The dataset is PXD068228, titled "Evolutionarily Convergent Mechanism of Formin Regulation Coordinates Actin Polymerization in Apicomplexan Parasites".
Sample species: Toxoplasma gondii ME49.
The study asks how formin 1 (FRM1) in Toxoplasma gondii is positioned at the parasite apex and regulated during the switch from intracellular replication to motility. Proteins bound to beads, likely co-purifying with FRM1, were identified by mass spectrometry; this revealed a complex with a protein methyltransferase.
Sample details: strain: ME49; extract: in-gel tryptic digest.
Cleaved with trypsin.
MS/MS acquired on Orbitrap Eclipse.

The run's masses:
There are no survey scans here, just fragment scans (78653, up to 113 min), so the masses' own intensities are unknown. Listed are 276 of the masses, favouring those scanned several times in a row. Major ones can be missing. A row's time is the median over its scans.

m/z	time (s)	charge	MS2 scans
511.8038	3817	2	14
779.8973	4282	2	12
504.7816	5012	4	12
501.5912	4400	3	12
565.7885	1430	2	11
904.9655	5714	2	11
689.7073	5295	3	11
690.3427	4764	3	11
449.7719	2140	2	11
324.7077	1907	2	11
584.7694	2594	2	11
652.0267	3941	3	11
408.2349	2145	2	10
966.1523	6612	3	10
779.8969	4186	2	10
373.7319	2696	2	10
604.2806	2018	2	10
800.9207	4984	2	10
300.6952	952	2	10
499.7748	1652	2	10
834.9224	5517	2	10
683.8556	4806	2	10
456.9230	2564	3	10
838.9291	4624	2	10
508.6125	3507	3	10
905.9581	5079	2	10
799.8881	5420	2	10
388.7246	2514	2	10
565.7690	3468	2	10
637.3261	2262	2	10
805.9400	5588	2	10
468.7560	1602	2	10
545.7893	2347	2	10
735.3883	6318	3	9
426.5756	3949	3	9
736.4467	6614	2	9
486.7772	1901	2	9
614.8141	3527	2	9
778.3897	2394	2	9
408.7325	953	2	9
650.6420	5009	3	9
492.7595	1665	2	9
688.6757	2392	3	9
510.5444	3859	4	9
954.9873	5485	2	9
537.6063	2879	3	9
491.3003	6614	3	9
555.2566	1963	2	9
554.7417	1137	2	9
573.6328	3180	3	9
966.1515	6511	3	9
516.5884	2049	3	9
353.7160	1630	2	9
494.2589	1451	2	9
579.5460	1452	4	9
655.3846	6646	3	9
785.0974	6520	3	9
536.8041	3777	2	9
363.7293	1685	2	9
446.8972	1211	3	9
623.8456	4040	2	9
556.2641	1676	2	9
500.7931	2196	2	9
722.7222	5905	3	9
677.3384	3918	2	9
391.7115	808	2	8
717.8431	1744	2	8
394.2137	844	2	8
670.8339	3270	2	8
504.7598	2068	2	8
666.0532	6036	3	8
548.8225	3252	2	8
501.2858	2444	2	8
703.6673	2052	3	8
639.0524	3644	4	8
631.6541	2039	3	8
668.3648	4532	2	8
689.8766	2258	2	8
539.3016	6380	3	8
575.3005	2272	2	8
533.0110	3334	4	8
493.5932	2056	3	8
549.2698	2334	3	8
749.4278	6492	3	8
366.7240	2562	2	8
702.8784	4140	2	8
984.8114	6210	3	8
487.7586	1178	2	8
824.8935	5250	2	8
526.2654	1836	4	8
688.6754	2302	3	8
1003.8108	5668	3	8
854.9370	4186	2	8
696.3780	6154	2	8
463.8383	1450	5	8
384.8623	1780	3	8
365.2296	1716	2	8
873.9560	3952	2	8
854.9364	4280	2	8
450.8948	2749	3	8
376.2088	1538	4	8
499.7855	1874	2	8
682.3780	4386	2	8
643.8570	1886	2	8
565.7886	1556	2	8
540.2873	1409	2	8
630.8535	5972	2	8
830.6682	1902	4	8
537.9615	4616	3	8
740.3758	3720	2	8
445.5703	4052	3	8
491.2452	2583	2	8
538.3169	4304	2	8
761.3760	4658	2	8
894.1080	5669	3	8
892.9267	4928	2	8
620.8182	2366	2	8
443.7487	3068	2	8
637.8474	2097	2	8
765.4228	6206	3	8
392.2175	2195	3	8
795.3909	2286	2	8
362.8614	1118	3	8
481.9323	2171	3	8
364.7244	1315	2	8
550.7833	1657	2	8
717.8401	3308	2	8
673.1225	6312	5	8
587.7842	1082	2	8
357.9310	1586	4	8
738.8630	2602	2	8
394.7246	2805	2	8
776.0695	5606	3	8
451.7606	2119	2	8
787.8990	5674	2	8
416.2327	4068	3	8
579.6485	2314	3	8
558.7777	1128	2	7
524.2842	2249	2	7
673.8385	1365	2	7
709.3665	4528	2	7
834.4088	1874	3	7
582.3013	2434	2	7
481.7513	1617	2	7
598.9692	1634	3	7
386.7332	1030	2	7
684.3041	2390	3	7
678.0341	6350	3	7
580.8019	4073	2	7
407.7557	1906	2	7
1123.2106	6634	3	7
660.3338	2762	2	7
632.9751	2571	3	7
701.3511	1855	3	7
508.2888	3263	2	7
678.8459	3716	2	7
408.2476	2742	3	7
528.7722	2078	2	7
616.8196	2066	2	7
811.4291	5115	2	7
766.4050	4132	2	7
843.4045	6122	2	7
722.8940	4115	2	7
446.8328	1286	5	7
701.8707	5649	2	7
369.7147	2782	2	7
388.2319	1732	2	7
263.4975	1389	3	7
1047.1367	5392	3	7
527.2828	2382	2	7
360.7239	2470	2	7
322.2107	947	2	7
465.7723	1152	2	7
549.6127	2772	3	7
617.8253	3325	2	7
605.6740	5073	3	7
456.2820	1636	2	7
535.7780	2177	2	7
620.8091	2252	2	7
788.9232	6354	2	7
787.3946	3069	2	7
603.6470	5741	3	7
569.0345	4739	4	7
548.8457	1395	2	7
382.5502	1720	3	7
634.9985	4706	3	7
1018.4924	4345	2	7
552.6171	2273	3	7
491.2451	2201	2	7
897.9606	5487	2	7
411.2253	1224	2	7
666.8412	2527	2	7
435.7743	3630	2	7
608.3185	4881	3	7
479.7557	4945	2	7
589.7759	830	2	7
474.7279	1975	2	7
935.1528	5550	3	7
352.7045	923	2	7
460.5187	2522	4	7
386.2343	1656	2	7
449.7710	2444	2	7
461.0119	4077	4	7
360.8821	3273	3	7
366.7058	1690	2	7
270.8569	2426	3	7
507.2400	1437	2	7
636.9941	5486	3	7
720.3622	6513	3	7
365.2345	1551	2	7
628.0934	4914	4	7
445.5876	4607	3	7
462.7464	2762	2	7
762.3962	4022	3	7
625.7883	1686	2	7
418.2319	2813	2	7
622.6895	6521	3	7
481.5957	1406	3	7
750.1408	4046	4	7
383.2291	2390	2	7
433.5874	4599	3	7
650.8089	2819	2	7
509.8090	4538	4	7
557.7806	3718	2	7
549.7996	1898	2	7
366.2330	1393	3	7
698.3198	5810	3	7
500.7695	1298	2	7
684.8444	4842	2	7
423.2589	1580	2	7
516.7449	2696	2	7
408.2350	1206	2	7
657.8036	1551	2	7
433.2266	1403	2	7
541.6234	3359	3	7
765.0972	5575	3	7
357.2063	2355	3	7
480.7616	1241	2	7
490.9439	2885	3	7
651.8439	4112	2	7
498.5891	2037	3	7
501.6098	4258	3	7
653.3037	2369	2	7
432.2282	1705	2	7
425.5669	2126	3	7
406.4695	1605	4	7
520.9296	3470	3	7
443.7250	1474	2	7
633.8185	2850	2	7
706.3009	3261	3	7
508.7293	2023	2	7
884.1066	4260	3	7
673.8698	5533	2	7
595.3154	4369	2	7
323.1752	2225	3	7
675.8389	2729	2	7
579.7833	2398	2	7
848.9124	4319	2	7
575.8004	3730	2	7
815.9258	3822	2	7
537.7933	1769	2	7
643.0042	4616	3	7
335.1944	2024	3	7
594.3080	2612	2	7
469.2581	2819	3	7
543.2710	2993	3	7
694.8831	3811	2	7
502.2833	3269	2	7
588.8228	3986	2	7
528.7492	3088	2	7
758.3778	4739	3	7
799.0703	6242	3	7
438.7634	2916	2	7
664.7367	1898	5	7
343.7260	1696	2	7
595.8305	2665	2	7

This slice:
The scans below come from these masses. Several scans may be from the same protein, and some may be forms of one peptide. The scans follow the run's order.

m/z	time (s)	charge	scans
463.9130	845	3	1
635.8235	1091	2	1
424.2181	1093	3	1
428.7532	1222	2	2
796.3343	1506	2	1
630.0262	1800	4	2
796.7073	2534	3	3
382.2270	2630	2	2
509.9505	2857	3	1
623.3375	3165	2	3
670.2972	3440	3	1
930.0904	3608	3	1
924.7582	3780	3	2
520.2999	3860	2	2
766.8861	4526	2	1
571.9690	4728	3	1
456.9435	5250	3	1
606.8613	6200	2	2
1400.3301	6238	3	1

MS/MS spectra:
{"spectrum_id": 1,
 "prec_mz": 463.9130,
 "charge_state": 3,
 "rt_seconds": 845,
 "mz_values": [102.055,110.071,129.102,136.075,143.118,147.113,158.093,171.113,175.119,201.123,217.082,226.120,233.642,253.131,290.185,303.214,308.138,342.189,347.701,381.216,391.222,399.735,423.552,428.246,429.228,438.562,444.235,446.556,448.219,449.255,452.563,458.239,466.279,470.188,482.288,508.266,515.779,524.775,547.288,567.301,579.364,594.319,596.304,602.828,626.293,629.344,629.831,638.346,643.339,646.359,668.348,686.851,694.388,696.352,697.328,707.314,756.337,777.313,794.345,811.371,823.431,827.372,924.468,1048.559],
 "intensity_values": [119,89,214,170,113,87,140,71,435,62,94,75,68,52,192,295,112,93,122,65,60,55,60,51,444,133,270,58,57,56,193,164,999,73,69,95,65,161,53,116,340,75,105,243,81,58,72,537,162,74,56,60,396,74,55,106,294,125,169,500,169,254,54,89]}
Peptide: NARPQEDIYKR
Match probability: 99%
Other contenders: nothing close
Fragment matches: 466.28 (y3); 638.35 (y10^2); 811.37 (b7); 175.12 (y1); 694.39 (y5); 579.36 (y4); 303.21 (y2); 602.83 (y9^2); 290.19 (y4^2); 136.08 (immonium Y); 794.35 (b7-17); 823.43 (y6); 458.24 (prec-17^3); 524.78 (y8^2); 158.09 (a2); 347.70 (y5^2); 102.06 (immonium E); 567.30 (b5); 342.19 (b3); 594.32 (y9-17^2); 226.12 (internal PQ); 696.35 (b6); 470.19 (internal PQED); 629.83 (y10-17^2); 233.64 (y3^2); 629.34 (y10-18^2); 449.26 (y3-17); 668.35 (a6)

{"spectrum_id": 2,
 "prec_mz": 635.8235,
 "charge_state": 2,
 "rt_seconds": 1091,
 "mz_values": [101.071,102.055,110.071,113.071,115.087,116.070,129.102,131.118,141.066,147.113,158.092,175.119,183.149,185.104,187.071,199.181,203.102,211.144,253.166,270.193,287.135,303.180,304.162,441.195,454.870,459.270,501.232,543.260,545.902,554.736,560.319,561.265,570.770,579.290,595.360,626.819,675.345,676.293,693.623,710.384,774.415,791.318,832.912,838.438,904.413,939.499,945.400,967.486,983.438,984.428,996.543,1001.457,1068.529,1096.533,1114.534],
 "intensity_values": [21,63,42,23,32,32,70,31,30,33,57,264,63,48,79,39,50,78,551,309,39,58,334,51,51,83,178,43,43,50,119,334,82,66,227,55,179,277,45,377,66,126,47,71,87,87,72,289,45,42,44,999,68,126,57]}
Peptide: LRPLDDQEER
Match probability: 99%
Other contenders: nothing close
Fragment matches: 1001.46 (y8); 253.17 (b2-17); 710.38 (b6); 304.16 (y2); 561.27 (y4); 270.19 (b2); 967.49 (b8); 676.29 (y5); 175.12 (y1); 595.36 (b5); 501.23 (y8^2); 1096.53 (b9); 791.32 (y6); 939.50 (a8); 904.41 (y7); 570.77 (y9-17^2); 211.14 (internal PL); 838.44 (b7); 1068.53 (a9); 579.29 (y9^2); 102.06 (immonium E); 183.15 (internal PL-28); 158.09 (y1-17); 626.82 (prec-18^2); 983.44 (y8-18); 543.26 (y4-18); 984.43 (y8-17); 287.14 (y2-17); 101.07 (immonium Q)

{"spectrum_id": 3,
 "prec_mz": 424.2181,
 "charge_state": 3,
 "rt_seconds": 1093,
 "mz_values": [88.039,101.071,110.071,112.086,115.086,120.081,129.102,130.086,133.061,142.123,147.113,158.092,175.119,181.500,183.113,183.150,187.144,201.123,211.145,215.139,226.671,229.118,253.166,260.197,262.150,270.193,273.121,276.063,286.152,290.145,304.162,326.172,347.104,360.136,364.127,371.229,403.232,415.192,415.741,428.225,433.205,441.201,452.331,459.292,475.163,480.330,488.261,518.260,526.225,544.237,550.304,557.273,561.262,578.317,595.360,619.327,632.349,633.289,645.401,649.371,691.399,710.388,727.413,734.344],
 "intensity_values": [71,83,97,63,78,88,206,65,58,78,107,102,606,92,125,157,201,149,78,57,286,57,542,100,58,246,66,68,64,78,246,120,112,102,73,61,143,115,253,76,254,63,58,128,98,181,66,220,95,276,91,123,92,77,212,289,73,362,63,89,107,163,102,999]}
Same neutral mass as scan 2, in a different charge state and at about the same time. Recurring here: scan 2's b2, b5, b6, y1, y2 and y4.
Peptide: LRPLDDQEER
Match probability: 99%
Other contenders: nothing close
Fragment matches: 175.12 (y1); 253.17 (b2-17); 544.24 (y4-17); 433.21 (y3); 270.19 (b2); 304.16 (y2); 595.36 (b5); 480.33 (b4); 710.39 (b6); 326.17 (internal PLD); 415.19 (y3-18); 158.09 (y1-17); 561.26 (y4); 101.07 (immonium Q); 88.04 (immonium D); 286.15 (y2-18); 112.09 (immonium R-17); 441.20 (internal PLDD); 452.33 (a4)

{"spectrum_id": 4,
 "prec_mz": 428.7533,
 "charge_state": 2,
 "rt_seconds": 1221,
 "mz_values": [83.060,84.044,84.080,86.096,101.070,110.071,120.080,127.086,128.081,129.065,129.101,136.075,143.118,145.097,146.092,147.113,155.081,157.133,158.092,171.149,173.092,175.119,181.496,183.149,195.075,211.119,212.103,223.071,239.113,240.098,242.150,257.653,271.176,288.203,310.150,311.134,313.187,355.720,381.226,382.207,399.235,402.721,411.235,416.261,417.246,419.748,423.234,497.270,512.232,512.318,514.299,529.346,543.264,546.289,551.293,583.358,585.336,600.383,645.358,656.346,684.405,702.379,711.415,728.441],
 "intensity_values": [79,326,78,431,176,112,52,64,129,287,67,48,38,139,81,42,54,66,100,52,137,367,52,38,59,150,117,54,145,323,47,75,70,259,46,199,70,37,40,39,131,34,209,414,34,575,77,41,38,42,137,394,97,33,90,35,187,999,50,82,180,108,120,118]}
Peptide: QQALQIR
Match probability: 99%
Other contenders: nothing close
Fragment matches: 600.38 (y5); 419.75 (prec-18^2); 86.10 (immonium L/I); 416.26 (y3); 529.35 (y4); 175.12 (y1); 84.04 (immonium Q-17); 240.10 (b2-17); 288.20 (y2); 311.13 (b3-17); 101.07 (a1); 239.11 (b2-18); 399.24 (y3-17); 711.42 (y6-17); 728.44 (y6); 158.09 (y1-17); 551.29 (b5-18); 423.23 (b4-18); 313.19 (internal QAL); 271.18 (y2-17); 242.15 (internal LQ); 310.15 (b3-18); 512.32 (y4-17); 583.36 (y5-17)

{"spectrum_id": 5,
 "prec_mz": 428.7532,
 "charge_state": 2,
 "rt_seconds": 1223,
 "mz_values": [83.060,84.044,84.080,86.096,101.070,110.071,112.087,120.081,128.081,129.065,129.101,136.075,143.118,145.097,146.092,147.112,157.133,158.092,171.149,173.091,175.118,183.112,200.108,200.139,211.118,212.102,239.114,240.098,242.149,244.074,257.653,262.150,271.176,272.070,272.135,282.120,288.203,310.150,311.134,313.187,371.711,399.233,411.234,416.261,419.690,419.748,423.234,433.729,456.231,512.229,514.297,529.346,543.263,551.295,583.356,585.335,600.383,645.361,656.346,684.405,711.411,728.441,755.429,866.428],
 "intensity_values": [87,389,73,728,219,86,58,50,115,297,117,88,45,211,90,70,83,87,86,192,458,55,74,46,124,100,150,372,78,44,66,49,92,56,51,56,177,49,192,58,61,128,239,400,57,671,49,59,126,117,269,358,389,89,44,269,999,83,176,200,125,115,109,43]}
Same precursor as scan 4 and at about the same time. Recurring here: scan 4's y1, y2, y3, y4, y5 and y6.
Peptide: QQALQIR
Match probability: 99%
Other contenders: nothing close
Fragment matches: 600.38 (y5); 86.10 (immonium L/I); 419.75 (prec-18^2); 175.12 (y1); 416.26 (y3); 84.04 (immonium Q-17); 240.10 (b2-17); 529.35 (y4); 101.07 (a1); 311.13 (b3-17); 288.20 (y2); 239.11 (b2-18); 399.23 (y3-17); 711.41 (y6-17); 728.44 (y6); 271.18 (y2-17); 551.30 (b5-18); 158.09 (y1-17); 242.15 (internal LQ); 112.09 (immonium R-17); 313.19 (internal QAL); 310.15 (b3-18); 423.23 (b4-18); 583.36 (y5-17)

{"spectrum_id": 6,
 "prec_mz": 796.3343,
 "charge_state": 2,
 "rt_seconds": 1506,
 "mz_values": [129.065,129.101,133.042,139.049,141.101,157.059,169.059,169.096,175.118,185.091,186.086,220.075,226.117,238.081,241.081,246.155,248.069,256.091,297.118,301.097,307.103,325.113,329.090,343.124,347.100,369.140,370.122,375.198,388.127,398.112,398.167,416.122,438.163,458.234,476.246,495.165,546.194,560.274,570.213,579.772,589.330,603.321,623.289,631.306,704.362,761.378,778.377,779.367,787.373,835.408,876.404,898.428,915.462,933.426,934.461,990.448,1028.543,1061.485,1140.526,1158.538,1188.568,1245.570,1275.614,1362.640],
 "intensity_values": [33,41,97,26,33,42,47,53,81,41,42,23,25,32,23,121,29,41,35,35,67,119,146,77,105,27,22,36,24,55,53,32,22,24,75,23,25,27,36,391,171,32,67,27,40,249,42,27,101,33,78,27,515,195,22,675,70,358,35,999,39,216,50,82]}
Peptide: EGC(+57.02)SPAGGDGDITEAR
Match probability: 99%
Other contenders: nothing close
Fragment matches: 1158.54 (y12); 990.45 (y10); 579.77 (y12^2); 1061.49 (y11); 761.38 (y7); 1245.57 (y13); 933.43 (y9); 589.33 (y5); 329.09 (b3-18); 246.16 (y2); 347.10 (b3); 133.04 (immonium C(cam)); 175.12 (y1); 876.40 (y8); 476.25 (y4); 623.29 (y13^2); 398.17 (internal PAGGD); 169.10 (internal PA); 169.06 (b2-18); 186.09 (internal AGG); 185.09 (internal SP); 704.36 (y6); 375.20 (y3); 1140.53 (y12-18); 141.10 (internal PA-28); 129.07 (internal AG); 416.12 (b4-18); 248.07 (internal C(+57.02)S); 226.12 (internal PAG); 458.23 (y4-18); 220.08 (internal C(+57.02)S-28)

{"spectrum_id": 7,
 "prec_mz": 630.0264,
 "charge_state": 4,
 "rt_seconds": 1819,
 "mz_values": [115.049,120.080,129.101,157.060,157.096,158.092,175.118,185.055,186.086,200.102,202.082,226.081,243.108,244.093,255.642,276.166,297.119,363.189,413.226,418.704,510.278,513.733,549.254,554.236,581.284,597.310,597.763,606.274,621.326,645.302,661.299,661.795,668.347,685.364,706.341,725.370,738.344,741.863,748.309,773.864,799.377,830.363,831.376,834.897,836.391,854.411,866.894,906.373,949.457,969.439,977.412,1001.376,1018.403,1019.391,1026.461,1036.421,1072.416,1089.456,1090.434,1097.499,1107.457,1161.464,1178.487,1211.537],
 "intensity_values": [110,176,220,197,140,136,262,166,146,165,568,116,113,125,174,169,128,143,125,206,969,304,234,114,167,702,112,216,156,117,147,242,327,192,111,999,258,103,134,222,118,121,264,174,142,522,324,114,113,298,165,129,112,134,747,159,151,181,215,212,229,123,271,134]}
Peptide: SNFDFHSGGSAAQNAGDEGASPHTR
Match probability: 99%
Other contenders: nothing close
Fragment matches: 725.37 (y7); 510.28 (y4); 1026.46 (y10); 597.31 (y5); 202.08 (b2); 854.41 (y8); 668.35 (y6); 513.73 (y10^2); 969.44 (y9); 1178.49 (b12); 175.12 (y1); 661.80 (y13-17^2); 549.25 (y11^2); 1107.46 (b11); 606.27 (y12^2); 1097.50 (y11); 418.70 (y8-18^2); 120.08 (immonium F); 255.64 (y4^2); 276.17 (y2); 185.06 (b2-17); 200.10 (internal AQ); 1036.42 (b10); 661.30 (y13-18^2); 186.09 (internal NA); 363.19 (y7^2); 158.09 (y1-17); 748.31 (b6); 1211.54 (y12); 1019.39 (b10-17); 244.09 (internal AGD); 413.23 (y3); 1161.46 (b12-17); 243.11 (internal QN); 1018.40 (b10-18); 597.76 (y12-17^2); 115.05 (internal GG)

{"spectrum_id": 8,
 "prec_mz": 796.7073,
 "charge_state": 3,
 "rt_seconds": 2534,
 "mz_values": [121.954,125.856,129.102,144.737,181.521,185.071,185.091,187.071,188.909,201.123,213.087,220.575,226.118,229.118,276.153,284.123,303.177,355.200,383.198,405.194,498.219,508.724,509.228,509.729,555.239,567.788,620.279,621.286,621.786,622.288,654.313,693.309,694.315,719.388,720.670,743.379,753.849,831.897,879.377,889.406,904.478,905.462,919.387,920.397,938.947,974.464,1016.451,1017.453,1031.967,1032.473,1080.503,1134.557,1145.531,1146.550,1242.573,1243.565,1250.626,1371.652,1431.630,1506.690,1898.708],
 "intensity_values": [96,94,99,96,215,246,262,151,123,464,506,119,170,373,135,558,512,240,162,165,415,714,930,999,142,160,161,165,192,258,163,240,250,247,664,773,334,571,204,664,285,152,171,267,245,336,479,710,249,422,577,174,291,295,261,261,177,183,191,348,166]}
Peptide: VEPDAVDGVGEADTEGQSVKEEK
Match probability: 99%
Other contenders: nothing close
Fragment matches: 720.67 (y21^3); 889.41 (y17^2); 1080.50 (y21^2); 831.90 (y16^2); 284.12 (internal PDA); 201.12 (a2); 1032.47 (y20^2 isotope); 498.22 (internal PDAVD); 229.12 (b2); 1506.69 (y14); 974.46 (y19^2); 753.85 (y14^2); 904.48 (y8); 1031.97 (y20^2); 719.39 (y6); 938.95 (y18^2); 1134.56 (y10); 405.19 (y3); 567.79 (y10^2); 555.24 (internal PDAVDG); 276.15 (y2); 129.10 (y1-18)

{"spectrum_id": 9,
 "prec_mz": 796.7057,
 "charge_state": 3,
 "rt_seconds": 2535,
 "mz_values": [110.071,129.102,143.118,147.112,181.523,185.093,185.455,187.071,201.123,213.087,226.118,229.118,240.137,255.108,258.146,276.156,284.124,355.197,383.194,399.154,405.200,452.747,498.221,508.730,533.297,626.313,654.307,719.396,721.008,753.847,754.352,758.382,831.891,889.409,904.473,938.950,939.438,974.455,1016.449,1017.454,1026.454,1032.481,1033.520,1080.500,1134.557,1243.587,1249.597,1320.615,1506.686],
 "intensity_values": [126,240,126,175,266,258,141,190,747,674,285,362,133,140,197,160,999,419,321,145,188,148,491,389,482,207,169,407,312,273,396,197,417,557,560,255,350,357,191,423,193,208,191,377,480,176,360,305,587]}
The same precursor as scan 8 and at about the same time. The peaks in common include scan 8's y10, y14, y14^2, y16^2, y17^2, y18^2, y19^2 and y21^2.
Peptide: VEPDAVDGVGEADTEGQSVKEEK
Match probability: 99%
Other contenders: nothing close
Fragment matches: 284.12 (internal PDA); 201.12 (a2); 213.09 (internal PD); 1506.69 (y14); 904.47 (y8); 889.41 (y17^2); 498.22 (internal PDAVD); 533.30 (y4); 1134.56 (y10); 831.89 (y16^2); 719.40 (y6); 754.35 (y14^2 isotope); 1080.50 (y21^2); 229.12 (b2); 1249.60 (y11); 974.46 (y19^2); 939.44 (b10); 383.19 (internal PDAV); 1320.62 (y12); 753.85 (y14^2); 185.09 (internal PD-28); 938.95 (y18^2); 129.10 (y1-18); 258.15 (y2-18); 1033.52 (y9); 187.07 (internal DA); 405.20 (y3); 147.11 (y1); 276.16 (y2); 452.75 (y8^2)

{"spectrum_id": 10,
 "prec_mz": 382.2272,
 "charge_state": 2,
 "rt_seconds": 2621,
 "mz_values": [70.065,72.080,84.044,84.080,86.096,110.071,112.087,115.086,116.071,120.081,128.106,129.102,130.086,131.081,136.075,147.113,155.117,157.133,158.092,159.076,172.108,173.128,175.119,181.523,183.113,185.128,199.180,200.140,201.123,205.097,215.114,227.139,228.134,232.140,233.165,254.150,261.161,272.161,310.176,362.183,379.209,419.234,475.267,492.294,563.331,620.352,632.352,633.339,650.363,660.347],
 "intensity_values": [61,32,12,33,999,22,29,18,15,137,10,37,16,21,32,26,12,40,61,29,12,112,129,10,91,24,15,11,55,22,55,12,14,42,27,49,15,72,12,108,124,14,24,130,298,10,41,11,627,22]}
Peptide: ISALFGR
Match probability: 99%
Other contenders: nothing close
Fragment matches: 86.10 (immonium L/I); 650.36 (y6); 563.33 (y5); 120.08 (immonium F); 492.29 (y4); 175.12 (y1); 379.21 (y3); 173.13 (a2); 362.18 (y3-17); 183.11 (b2-18); 272.16 (b3); 158.09 (y1-17); 201.12 (b2); 215.11 (y2-17); 254.15 (b3-18); 232.14 (y2); 632.35 (y6-18); 157.13 (internal AL-28); 159.08 (internal SA); 112.09 (immonium R-17); 233.17 (internal LF-28); 475.27 (y4-17); 185.13 (internal AL); 205.10 (internal FG); 131.08 (internal SA-28); 261.16 (internal LF); 633.34 (y6-17)

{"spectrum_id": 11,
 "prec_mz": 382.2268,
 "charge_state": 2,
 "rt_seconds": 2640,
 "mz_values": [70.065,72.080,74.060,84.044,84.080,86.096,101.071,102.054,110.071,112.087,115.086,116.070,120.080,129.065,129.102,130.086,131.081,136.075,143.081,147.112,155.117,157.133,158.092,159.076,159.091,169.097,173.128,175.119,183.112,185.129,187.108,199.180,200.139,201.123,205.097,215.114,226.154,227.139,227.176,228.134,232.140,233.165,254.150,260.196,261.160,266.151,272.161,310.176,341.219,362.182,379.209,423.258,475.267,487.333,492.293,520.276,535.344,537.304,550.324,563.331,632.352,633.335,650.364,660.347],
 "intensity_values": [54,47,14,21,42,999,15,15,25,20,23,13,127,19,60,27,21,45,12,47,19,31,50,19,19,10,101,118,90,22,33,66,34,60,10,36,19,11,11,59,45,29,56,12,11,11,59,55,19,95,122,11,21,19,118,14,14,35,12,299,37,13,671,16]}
The same precursor as scan 10 and at about the same time. The peaks in common include that scan's b2, b3, y1, y2, y3, y4, y5 and y6.
Peptide: ISALFGR
Match probability: 99%
Other contenders: nothing close
Fragment matches: 86.10 (immonium L/I); 650.36 (y6); 563.33 (y5); 120.08 (immonium F); 379.21 (y3); 175.12 (y1); 492.29 (y4); 173.13 (a2); 362.18 (y3-17); 183.11 (b2-18); 201.12 (b2); 272.16 (b3); 254.15 (b3-18); 158.09 (y1-17); 232.14 (y2); 632.35 (y6-18); 215.11 (y2-17); 157.13 (internal AL-28); 233.17 (internal LF-28); 185.13 (internal AL); 131.08 (internal SA-28); 475.27 (y4-17); 112.09 (immonium R-17); 159.08 (internal SA); 633.34 (y6-17); 261.16 (internal LF); 205.10 (internal FG)

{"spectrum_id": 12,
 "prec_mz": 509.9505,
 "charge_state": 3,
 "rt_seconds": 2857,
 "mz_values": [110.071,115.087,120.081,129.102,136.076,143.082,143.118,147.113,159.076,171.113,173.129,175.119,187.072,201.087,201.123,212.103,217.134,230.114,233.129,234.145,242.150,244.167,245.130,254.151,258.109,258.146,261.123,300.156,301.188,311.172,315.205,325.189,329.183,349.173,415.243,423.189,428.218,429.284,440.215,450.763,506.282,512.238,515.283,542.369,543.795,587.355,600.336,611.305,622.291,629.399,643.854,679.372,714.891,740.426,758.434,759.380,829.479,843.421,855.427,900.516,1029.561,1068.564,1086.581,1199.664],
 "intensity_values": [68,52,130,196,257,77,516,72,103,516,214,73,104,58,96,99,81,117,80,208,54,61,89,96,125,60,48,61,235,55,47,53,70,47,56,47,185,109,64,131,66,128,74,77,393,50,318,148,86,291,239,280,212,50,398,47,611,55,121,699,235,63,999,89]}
Peptide: VAASLGEAAESLKGPK
Match probability: 99%
Other contenders: nothing close
Fragment matches: 1086.58 (y11); 900.52 (y9); 829.48 (y8); 143.12 (a2); 171.11 (b2); 543.80 (y11^2); 600.34 (y12^2); 629.40 (y6); 679.37 (y14^2); 643.85 (y13^2); 1029.56 (y10); 301.19 (y3); 173.13 (internal SL-28); 714.89 (y15^2); 129.10 (y1-18); 450.76 (y9^2); 258.11 (internal GEA); 230.11 (internal AAS); 429.28 (y4); 187.07 (internal GE); 159.08 (internal AS); 212.10 (internal AAS-18); 201.12 (internal SL); 1199.66 (y12); 143.08 (internal AA); 542.37 (y5); 515.28 (y10^2); 147.11 (y1); 329.18 (b4); 506.28 (y10-18^2); 1068.56 (y11-18); 300.16 (internal LGE); 244.17 (y2); 258.15 (internal SLG); 201.09 (internal EA); 415.24 (y8^2); 311.17 (b4-18); 242.15 (b3); 115.09 (internal AA-28); 740.43 (y7-18); 315.21 (y6^2)
Probable second peptide in the scan: YPFVYDSK (2+), giving 234.15 (y2); 261.12 (b2); 349.17 (y3); 512.24 (y4); 611.31 (y5); 855.43 (y7)

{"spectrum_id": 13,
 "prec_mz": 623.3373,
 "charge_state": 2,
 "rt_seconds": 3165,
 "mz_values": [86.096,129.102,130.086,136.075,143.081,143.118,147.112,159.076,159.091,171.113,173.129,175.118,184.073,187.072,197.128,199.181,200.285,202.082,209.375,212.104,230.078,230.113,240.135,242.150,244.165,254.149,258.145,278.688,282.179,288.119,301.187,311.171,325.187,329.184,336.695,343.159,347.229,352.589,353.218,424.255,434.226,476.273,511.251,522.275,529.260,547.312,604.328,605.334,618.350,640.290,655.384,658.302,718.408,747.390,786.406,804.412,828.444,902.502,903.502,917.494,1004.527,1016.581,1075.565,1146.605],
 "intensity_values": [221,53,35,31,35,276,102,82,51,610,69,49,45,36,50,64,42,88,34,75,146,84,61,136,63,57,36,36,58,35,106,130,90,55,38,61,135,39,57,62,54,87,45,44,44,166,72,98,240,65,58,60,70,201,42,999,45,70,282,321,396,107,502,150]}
Against scan 12, the neutral mass is about 282.17 Da lighter. Recurring here: scan 12's b2, b3, b4 and y1. Moved by the same mass: scan 12's y6 to 347.23 (y3 here), y8 to 547.31 (y5 here), y9 to 618.35 (y6 here), y10 to 747.39 (y7 here), y11 to 804.41 (y8 here).
Peptide: VAASLGEAAESLK
Match probability: 99%
Other contenders: nothing close
Fragment matches: 804.41 (y8); 171.11 (b2); 1075.57 (y11); 1004.53 (y10); 917.49 (y9); 143.12 (a2); 618.35 (y6); 86.10 (immonium L/I); 747.39 (y7); 547.31 (y5); 1146.61 (y12); 242.15 (b3); 347.23 (y3); 311.17 (b4-18); 301.19 (a4); 147.11 (y1); 476.27 (y4); 230.11 (internal AAS); 159.08 (internal AS); 212.10 (internal AAS-18); 424.26 (b5-18); 240.14 (internal SLG-18); 329.18 (b4); 129.10 (y1-18); 786.41 (y8-18); 187.07 (internal GE); 258.15 (internal SLG); 143.08 (internal AA); 130.09 (y1-17); 288.12 (internal AES)

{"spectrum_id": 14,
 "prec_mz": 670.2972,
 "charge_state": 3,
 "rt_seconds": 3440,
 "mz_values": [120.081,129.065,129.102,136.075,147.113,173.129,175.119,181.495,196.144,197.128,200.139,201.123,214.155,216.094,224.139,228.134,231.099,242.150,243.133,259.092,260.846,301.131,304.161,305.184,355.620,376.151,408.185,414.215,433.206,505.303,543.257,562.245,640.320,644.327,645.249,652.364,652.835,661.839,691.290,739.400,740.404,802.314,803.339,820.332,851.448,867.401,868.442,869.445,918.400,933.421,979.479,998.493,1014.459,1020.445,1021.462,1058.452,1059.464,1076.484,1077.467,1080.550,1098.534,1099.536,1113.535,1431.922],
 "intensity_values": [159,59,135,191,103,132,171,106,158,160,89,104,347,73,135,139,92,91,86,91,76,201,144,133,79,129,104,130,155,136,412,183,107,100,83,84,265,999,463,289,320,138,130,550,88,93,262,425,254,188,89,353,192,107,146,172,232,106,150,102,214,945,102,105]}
Peptide: YHLEPYDASLEEEEER
Match probability: 99%
Other contenders: nothing close
Fragment matches: 820.33 (y6); 691.29 (y5); 543.26 (b4); 918.40 (b7); 301.13 (b2); 136.08 (immonium Y); 933.42 (y7); 562.25 (y4); 1058.45 (b9-18); 175.12 (y1); 433.21 (y3); 304.16 (y2); 802.31 (y6-18); 414.22 (b3); 376.15 (internal PYD); 1020.45 (y8); 1076.48 (b9)
Probable second peptide in the scan: QLTEESFSLGTK (2+), giving 147.11 (y1); 242.15 (b2); 305.18 (y3); 652.36 (y6); 739.40 (y7); 868.44 (y8); 1098.53 (y10)

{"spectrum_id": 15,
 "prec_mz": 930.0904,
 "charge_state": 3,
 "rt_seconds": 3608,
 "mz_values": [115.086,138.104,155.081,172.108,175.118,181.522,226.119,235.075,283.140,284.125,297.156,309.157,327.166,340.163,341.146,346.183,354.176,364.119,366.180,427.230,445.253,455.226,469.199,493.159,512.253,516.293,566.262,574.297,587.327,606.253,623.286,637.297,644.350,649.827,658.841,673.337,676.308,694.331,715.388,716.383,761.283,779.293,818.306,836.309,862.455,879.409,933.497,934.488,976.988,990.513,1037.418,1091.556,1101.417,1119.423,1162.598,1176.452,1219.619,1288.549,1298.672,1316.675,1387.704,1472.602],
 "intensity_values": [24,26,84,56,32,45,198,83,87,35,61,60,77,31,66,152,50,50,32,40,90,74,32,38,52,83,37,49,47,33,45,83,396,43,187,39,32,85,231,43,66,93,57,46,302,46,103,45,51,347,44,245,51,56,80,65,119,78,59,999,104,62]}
Peptide: M(+15.99)SEETGGAGPGEGPQAPGATGAFAGAAVGGGR
Match probability: 99%
Other contenders: nothing close
Fragment matches: 1316.68 (y16); 644.35 (y8); 990.51 (y12); 862.46 (y10); 1091.56 (y13); 715.39 (y9); 226.12 (internal PQ); 658.84 (y16^2); 346.18 (y4); 1219.62 (y15); 1387.70 (y17); 933.50 (y11); 779.29 (b8); 445.25 (y5); 283.14 (internal GPQ); 155.08 (internal GP); 235.08 (b2); 516.29 (y6); 1162.60 (y14); 327.17 (internal PGAT); 455.23 (internal PGATGA); 341.15 (internal GPGE); 761.28 (b8-18); 1176.45 (b13); 1472.60 (b16); 297.16 (internal PQA); 1298.67 (y16-18); 818.31 (b9-18); 1119.42 (b12); 976.99 (y23^2); 1101.42 (b12-18); 364.12 (b3); 354.18 (internal GPQA); 587.33 (y7); 836.31 (b9); 493.16 (b4); 566.26 (internal PGEGPQ); 284.13 (internal PGE); 175.12 (y1)

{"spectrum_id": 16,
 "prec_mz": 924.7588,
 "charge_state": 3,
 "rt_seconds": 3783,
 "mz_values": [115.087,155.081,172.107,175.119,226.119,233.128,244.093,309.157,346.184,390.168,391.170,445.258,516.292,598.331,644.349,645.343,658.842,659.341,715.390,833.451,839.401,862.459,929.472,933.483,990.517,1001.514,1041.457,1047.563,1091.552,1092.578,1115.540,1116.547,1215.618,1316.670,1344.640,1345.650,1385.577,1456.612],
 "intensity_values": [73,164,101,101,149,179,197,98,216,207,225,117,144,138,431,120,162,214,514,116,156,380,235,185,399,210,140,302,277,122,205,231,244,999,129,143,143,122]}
Relative to scan 15, this peptide measures about 15.99 Da lighter. Shared peaks include that scan's y8, y9, y10, y11, y12, y13, y16 and y16^2. Shifted by that mass: that scan's b16 to 1456.61.
Peptide: MSEETGGAGPGEGPQAPGATGAFAGAAVGGGR
Match probability: 90%
Other contenders: nothing close
Fragment matches: 1316.67 (y16); 715.39 (y9); 644.35 (y8); 990.52 (y12); 862.46 (y10); 1091.55 (y13); 346.18 (y4); 659.34 (y16^2 isotope); 244.09 (internal GEG); 933.48 (y11); 155.08 (internal GP); 658.84 (y16^2); 226.12 (internal PQ); 516.29 (y6); 1385.58 (b15); 1456.61 (b16); 445.26 (y5); 175.12 (y1)

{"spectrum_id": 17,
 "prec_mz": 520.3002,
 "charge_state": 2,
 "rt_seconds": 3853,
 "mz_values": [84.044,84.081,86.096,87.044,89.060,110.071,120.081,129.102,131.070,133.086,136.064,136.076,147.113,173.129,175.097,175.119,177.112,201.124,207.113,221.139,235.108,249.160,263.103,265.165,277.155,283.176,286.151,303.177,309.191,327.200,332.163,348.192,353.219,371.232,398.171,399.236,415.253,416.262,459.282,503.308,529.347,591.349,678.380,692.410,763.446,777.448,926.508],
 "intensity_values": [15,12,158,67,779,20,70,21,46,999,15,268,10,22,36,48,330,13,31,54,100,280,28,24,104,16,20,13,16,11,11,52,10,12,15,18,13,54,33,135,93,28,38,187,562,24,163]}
Peptide: LYAYLLQR
Match probability: 99%
Other contenders: nothing close
Fragment matches: 763.45 (y6); 249.16 (a2); 136.08 (immonium Y); 692.41 (y5); 926.51 (y7); 86.10 (immonium L/I); 277.16 (b2); 529.35 (y4); 416.26 (y3); 348.19 (b3); 175.12 (y1); 286.15 (y2-17); 399.24 (y3-17); 84.04 (immonium Q-17); 398.17 (internal YAY); 303.18 (y2)

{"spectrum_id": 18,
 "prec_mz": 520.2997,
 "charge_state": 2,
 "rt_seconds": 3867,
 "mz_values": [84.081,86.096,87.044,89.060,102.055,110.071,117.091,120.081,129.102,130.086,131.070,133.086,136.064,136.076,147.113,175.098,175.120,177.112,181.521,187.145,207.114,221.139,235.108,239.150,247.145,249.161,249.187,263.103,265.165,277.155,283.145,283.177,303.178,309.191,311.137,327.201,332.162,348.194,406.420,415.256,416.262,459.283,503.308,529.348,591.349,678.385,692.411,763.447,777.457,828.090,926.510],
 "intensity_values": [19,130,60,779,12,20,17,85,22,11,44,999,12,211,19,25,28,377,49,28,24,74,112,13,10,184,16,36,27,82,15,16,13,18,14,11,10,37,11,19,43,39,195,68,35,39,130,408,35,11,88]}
Same precursor as scan 17 and at about the same time. Shared peaks include that scan's b3, y1, y2, y3, y4, y5, y6 and y7.
Peptide: LYAYLLQR
Match probability: 99%
Other contenders: nothing close
Fragment matches: 763.45 (y6); 136.08 (immonium Y); 249.16 (a2); 692.41 (y5); 86.10 (immonium L/I); 926.51 (y7); 277.16 (b2); 529.35 (y4); 416.26 (y3); 348.19 (b3); 175.12 (y1); 303.18 (y2)

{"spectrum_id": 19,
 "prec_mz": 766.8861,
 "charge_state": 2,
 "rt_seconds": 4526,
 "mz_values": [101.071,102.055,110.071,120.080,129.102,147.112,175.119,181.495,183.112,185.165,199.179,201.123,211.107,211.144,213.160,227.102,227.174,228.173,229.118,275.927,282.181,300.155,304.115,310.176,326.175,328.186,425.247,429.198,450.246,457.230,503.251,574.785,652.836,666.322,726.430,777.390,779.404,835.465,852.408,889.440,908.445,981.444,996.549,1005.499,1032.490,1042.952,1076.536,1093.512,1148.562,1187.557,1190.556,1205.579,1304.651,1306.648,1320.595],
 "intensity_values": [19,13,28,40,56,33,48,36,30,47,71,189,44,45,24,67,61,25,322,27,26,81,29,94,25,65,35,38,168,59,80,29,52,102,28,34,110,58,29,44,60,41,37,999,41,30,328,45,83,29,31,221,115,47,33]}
Peptide: EVVEAPELTDFGAR
Match probability: 99%
Other contenders: nothing close
Fragment matches: 1005.50 (y9); 1076.54 (y10); 229.12 (b2); 1205.58 (y11); 201.12 (a2); 450.25 (y4); 1304.65 (y12); 779.40 (y7); 666.32 (y6); 310.18 (b3-18); 300.16 (internal VEA); 503.25 (y9^2); 227.10 (internal PE); 328.19 (b3); 908.45 (y8); 457.23 (b4); 175.12 (y1); 211.11 (b2-18); 120.08 (immonium F); 102.06 (a1)

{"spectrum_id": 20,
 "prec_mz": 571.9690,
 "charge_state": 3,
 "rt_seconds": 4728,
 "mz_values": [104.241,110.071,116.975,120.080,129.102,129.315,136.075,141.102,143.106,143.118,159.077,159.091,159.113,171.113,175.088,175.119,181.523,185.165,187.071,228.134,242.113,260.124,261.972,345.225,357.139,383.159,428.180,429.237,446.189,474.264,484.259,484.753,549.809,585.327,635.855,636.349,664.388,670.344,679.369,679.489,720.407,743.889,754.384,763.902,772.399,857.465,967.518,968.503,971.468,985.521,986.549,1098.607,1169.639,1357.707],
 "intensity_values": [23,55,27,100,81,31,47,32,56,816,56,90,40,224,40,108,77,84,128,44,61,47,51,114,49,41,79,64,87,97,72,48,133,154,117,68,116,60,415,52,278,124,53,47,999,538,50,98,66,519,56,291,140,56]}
Peptide: AVGESTAIQHFVEGLR
Match probability: 99%
Other contenders: nothing close
Fragment matches: 772.40 (y14^2); 143.12 (a2); 857.47 (y7); 985.52 (y8); 679.37 (y12^2); 1098.61 (y9); 720.41 (y6); 171.11 (b2); 585.33 (y10^2); 1169.64 (y10); 549.81 (y9^2); 187.07 (internal GE); 743.89 (y13^2); 635.86 (y11^2); 345.23 (y3); 175.12 (y1); 120.08 (immonium F); 968.50 (y8-17); 474.26 (y4); 484.26 (y8-18^2); 429.24 (y7^2); 242.11 (internal STA-18); 159.08 (internal GE-28); 1357.71 (y12); 110.07 (immonium H); 967.52 (y8-18); 484.75 (y8-17^2); 260.12 (internal STA); 228.13 (b3)

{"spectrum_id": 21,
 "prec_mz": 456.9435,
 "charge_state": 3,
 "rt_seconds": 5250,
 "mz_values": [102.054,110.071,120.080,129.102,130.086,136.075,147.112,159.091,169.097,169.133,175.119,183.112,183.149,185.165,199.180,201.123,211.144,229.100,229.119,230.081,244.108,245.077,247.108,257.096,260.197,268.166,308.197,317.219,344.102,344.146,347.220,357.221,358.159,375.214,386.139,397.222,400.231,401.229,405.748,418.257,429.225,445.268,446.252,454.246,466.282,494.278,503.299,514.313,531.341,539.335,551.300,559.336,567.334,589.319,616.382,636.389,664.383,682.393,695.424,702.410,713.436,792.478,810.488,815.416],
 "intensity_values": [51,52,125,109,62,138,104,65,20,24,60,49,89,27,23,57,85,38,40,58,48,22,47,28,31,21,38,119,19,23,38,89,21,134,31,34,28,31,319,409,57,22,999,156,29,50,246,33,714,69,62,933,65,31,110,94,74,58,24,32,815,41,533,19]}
Peptide: RAFALPPLWGLK
Match probability: 99%
Other contenders: nothing close
Fragment matches: 446.25 (b4); 559.34 (b5); 713.44 (y6); 531.34 (a5); 810.49 (y7); 418.26 (a4); 405.75 (y7^2); 503.30 (y4); 454.25 (internal PLWG); 375.21 (b3); 120.08 (immonium F); 317.22 (y3); 616.38 (y5); 129.10 (y1-18); 147.11 (y1); 183.15 (internal LP-28); 357.22 (y6^2); 211.14 (internal LP); 664.38 (internal PPLWGL); 159.09 (immonium W); 130.09 (y1-17); 551.30 (internal PPLWG); 429.23 (b4-17); 494.28 (internal PPLW); 244.11 (internal WG); 347.22 (a3); 308.20 (internal LPP); 397.22 (internal PLW); 260.20 (y2)

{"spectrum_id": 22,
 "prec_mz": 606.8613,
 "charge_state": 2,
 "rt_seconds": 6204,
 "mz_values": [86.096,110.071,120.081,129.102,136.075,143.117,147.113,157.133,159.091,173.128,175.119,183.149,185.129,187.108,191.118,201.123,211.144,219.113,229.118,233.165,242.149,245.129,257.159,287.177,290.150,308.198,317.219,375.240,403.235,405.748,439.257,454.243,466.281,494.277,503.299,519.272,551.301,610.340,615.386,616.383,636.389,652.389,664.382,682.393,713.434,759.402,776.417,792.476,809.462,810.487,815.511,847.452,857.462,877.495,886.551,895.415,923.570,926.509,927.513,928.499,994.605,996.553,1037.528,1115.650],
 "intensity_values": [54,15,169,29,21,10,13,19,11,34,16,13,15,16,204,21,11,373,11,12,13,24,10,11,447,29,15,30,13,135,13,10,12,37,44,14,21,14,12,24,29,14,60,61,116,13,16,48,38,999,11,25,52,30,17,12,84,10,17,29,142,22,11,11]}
Against scan 21, the neutral mass is about 156.10 Da lighter. Recurring here: that scan's y1, y3, y4, y5, y6, y7 and y7^2. Moved by the same mass: that scan's b3 to 219.11 (b2 here), b4 to 290.15 (b3 here), b5 to 403.24 (b4 here).
Peptide: AFALPPLWGLK
Match probability: 99%
Other contenders: nothing close
Fragment matches: 810.49 (y7); 290.15 (b3); 219.11 (b2); 191.12 (a2); 120.08 (immonium F); 994.61 (y9); 405.75 (y7^2); 713.43 (y6); 923.57 (y8); 664.38 (internal PPLWGL); 86.10 (immonium L/I); 503.30 (y4); 494.28 (internal PPLW); 375.24 (a4); 129.10 (y1-18); 308.20 (internal LPP); 616.38 (y5); 551.30 (internal PPLWG); 157.13 (internal AL-28); 185.13 (internal AL); 317.22 (y3); 403.24 (b4); 147.11 (y1); 183.15 (internal LP-28); 211.14 (internal LP); 159.09 (immonium W); 454.24 (internal PLWG)

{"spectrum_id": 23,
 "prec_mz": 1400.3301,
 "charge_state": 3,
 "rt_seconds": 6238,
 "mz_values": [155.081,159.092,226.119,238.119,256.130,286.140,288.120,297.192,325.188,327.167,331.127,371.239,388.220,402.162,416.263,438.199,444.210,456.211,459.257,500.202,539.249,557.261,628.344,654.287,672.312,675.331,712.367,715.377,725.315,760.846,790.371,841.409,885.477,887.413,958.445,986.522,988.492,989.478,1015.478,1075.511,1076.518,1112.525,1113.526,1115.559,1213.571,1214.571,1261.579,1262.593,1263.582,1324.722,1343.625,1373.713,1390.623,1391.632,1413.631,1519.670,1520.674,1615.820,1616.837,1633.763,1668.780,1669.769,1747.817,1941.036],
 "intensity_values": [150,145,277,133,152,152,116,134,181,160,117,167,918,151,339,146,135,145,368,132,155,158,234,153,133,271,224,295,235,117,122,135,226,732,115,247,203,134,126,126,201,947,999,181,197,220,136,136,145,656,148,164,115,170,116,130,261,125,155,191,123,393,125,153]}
Peptide: TLRPEDEFSWEELNSEAVLGDLPSAAETPGAPDSEAPGSK
Match probability: 90%
Other contenders: nothing close
Fragment matches: 1113.53 (y12 isotope); 1112.53 (y12); 388.22 (y4); 887.41 (y9); 459.26 (y5); 226.12 (internal PGA); 675.33 (y7); 712.37 (b6); 1214.57 (y13 isotope); 988.49 (b8); 1213.57 (y13); 1391.63 (b11 isotope); 371.24 (b3); 327.17 (internal PSAA); 557.26 (internal PSAAET); 286.14 (y6-17^2); 256.13 (internal PSA); 402.16 (internal NSEA); 438.20 (internal PGAPD); 456.21 (internal PSAAE); 159.09 (immonium W); 1262.59 (b10 isotope); 1261.58 (b10); 841.41 (b7); 444.21 (y9^2); 238.12 (internal PSA-18); 500.20 (internal PDSEA); 1519.67 (b12); 1075.51 (b9); 1015.48 (y11); 1668.78 (y18); 790.37 (y8); 331.13 (internal NSE); 1413.63 (y15); 288.12 (internal SEA); 958.45 (y10); 1390.62 (b11)

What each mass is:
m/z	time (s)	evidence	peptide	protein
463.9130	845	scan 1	NARPQEDIYKR	Uncharacterized protein (S8GE08)
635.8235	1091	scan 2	LRPLDDQEER	Uncharacterized protein (S8GE08)
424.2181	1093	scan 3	LRPLDDQEER	Uncharacterized protein (S8GE08)
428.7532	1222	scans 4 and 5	QQALQIR	Uncharacterized protein (S8GE08)
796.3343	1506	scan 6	EGC(+57.02)SPAGGDGDITEAR	Uncharacterized protein (S8GE08)
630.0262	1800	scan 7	SNFDFHSGGSAAQNAGDEGASPHTR	Uncharacterized protein (S8GE08)
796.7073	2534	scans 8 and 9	VEPDAVDGVGEADTEGQSVKEEK	Uncharacterized protein (S8GE08)
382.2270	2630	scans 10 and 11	ISALFGR	Uncharacterized protein (S8GE08)
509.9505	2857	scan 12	VAASLGEAAESLKGPK	Uncharacterized protein (S8GE08)
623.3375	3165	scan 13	VAASLGEAAESLK	Uncharacterized protein (S8GE08)
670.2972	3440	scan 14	YHLEPYDASLEEEEER	Uncharacterized protein (S8GE08)
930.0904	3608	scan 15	M(+15.99)SEETGGAGPGEGPQAPGATGAFAGAAVGGGR	Uncharacterized protein (S8GE08)
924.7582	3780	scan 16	MSEETGGAGPGEGPQAPGATGAFAGAAVGGGR	Uncharacterized protein (S8GE08)
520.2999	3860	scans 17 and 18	LYAYLLQR	Uncharacterized protein (S8GE08)
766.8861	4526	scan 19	EVVEAPELTDFGAR	Uncharacterized protein (S8GE08)
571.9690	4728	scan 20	AVGESTAIQHFVEGLR	Uncharacterized protein (S8GE08)
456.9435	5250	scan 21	RAFALPPLWGLK	Uncharacterized protein (S8GE08)
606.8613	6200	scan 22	AFALPPLWGLK	Uncharacterized protein (S8GE08)
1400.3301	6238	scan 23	TLRPEDEFSWEELNSEAVLGDLPSAAETPGAPDSEAPGSK	Uncharacterized protein (S8GE08)

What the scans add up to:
- Scans 1, 2, 3, 4, 5, 6, 7, 8, 9, 10, 11, 12, 13, 14, 15, 16, 17, 18, 19, 20, 21, 22 and 23: 17 peptides of Uncharacterized protein (TGME49_203980, S8GE08). These scans cover residues 147-157, 234-258, 307-316, 324-331, 346-377, 397-475, 494-509, 562-575, 580-586, 645-660, 763-769, 1051-1062 and 1183-1198 of its 1919 residues.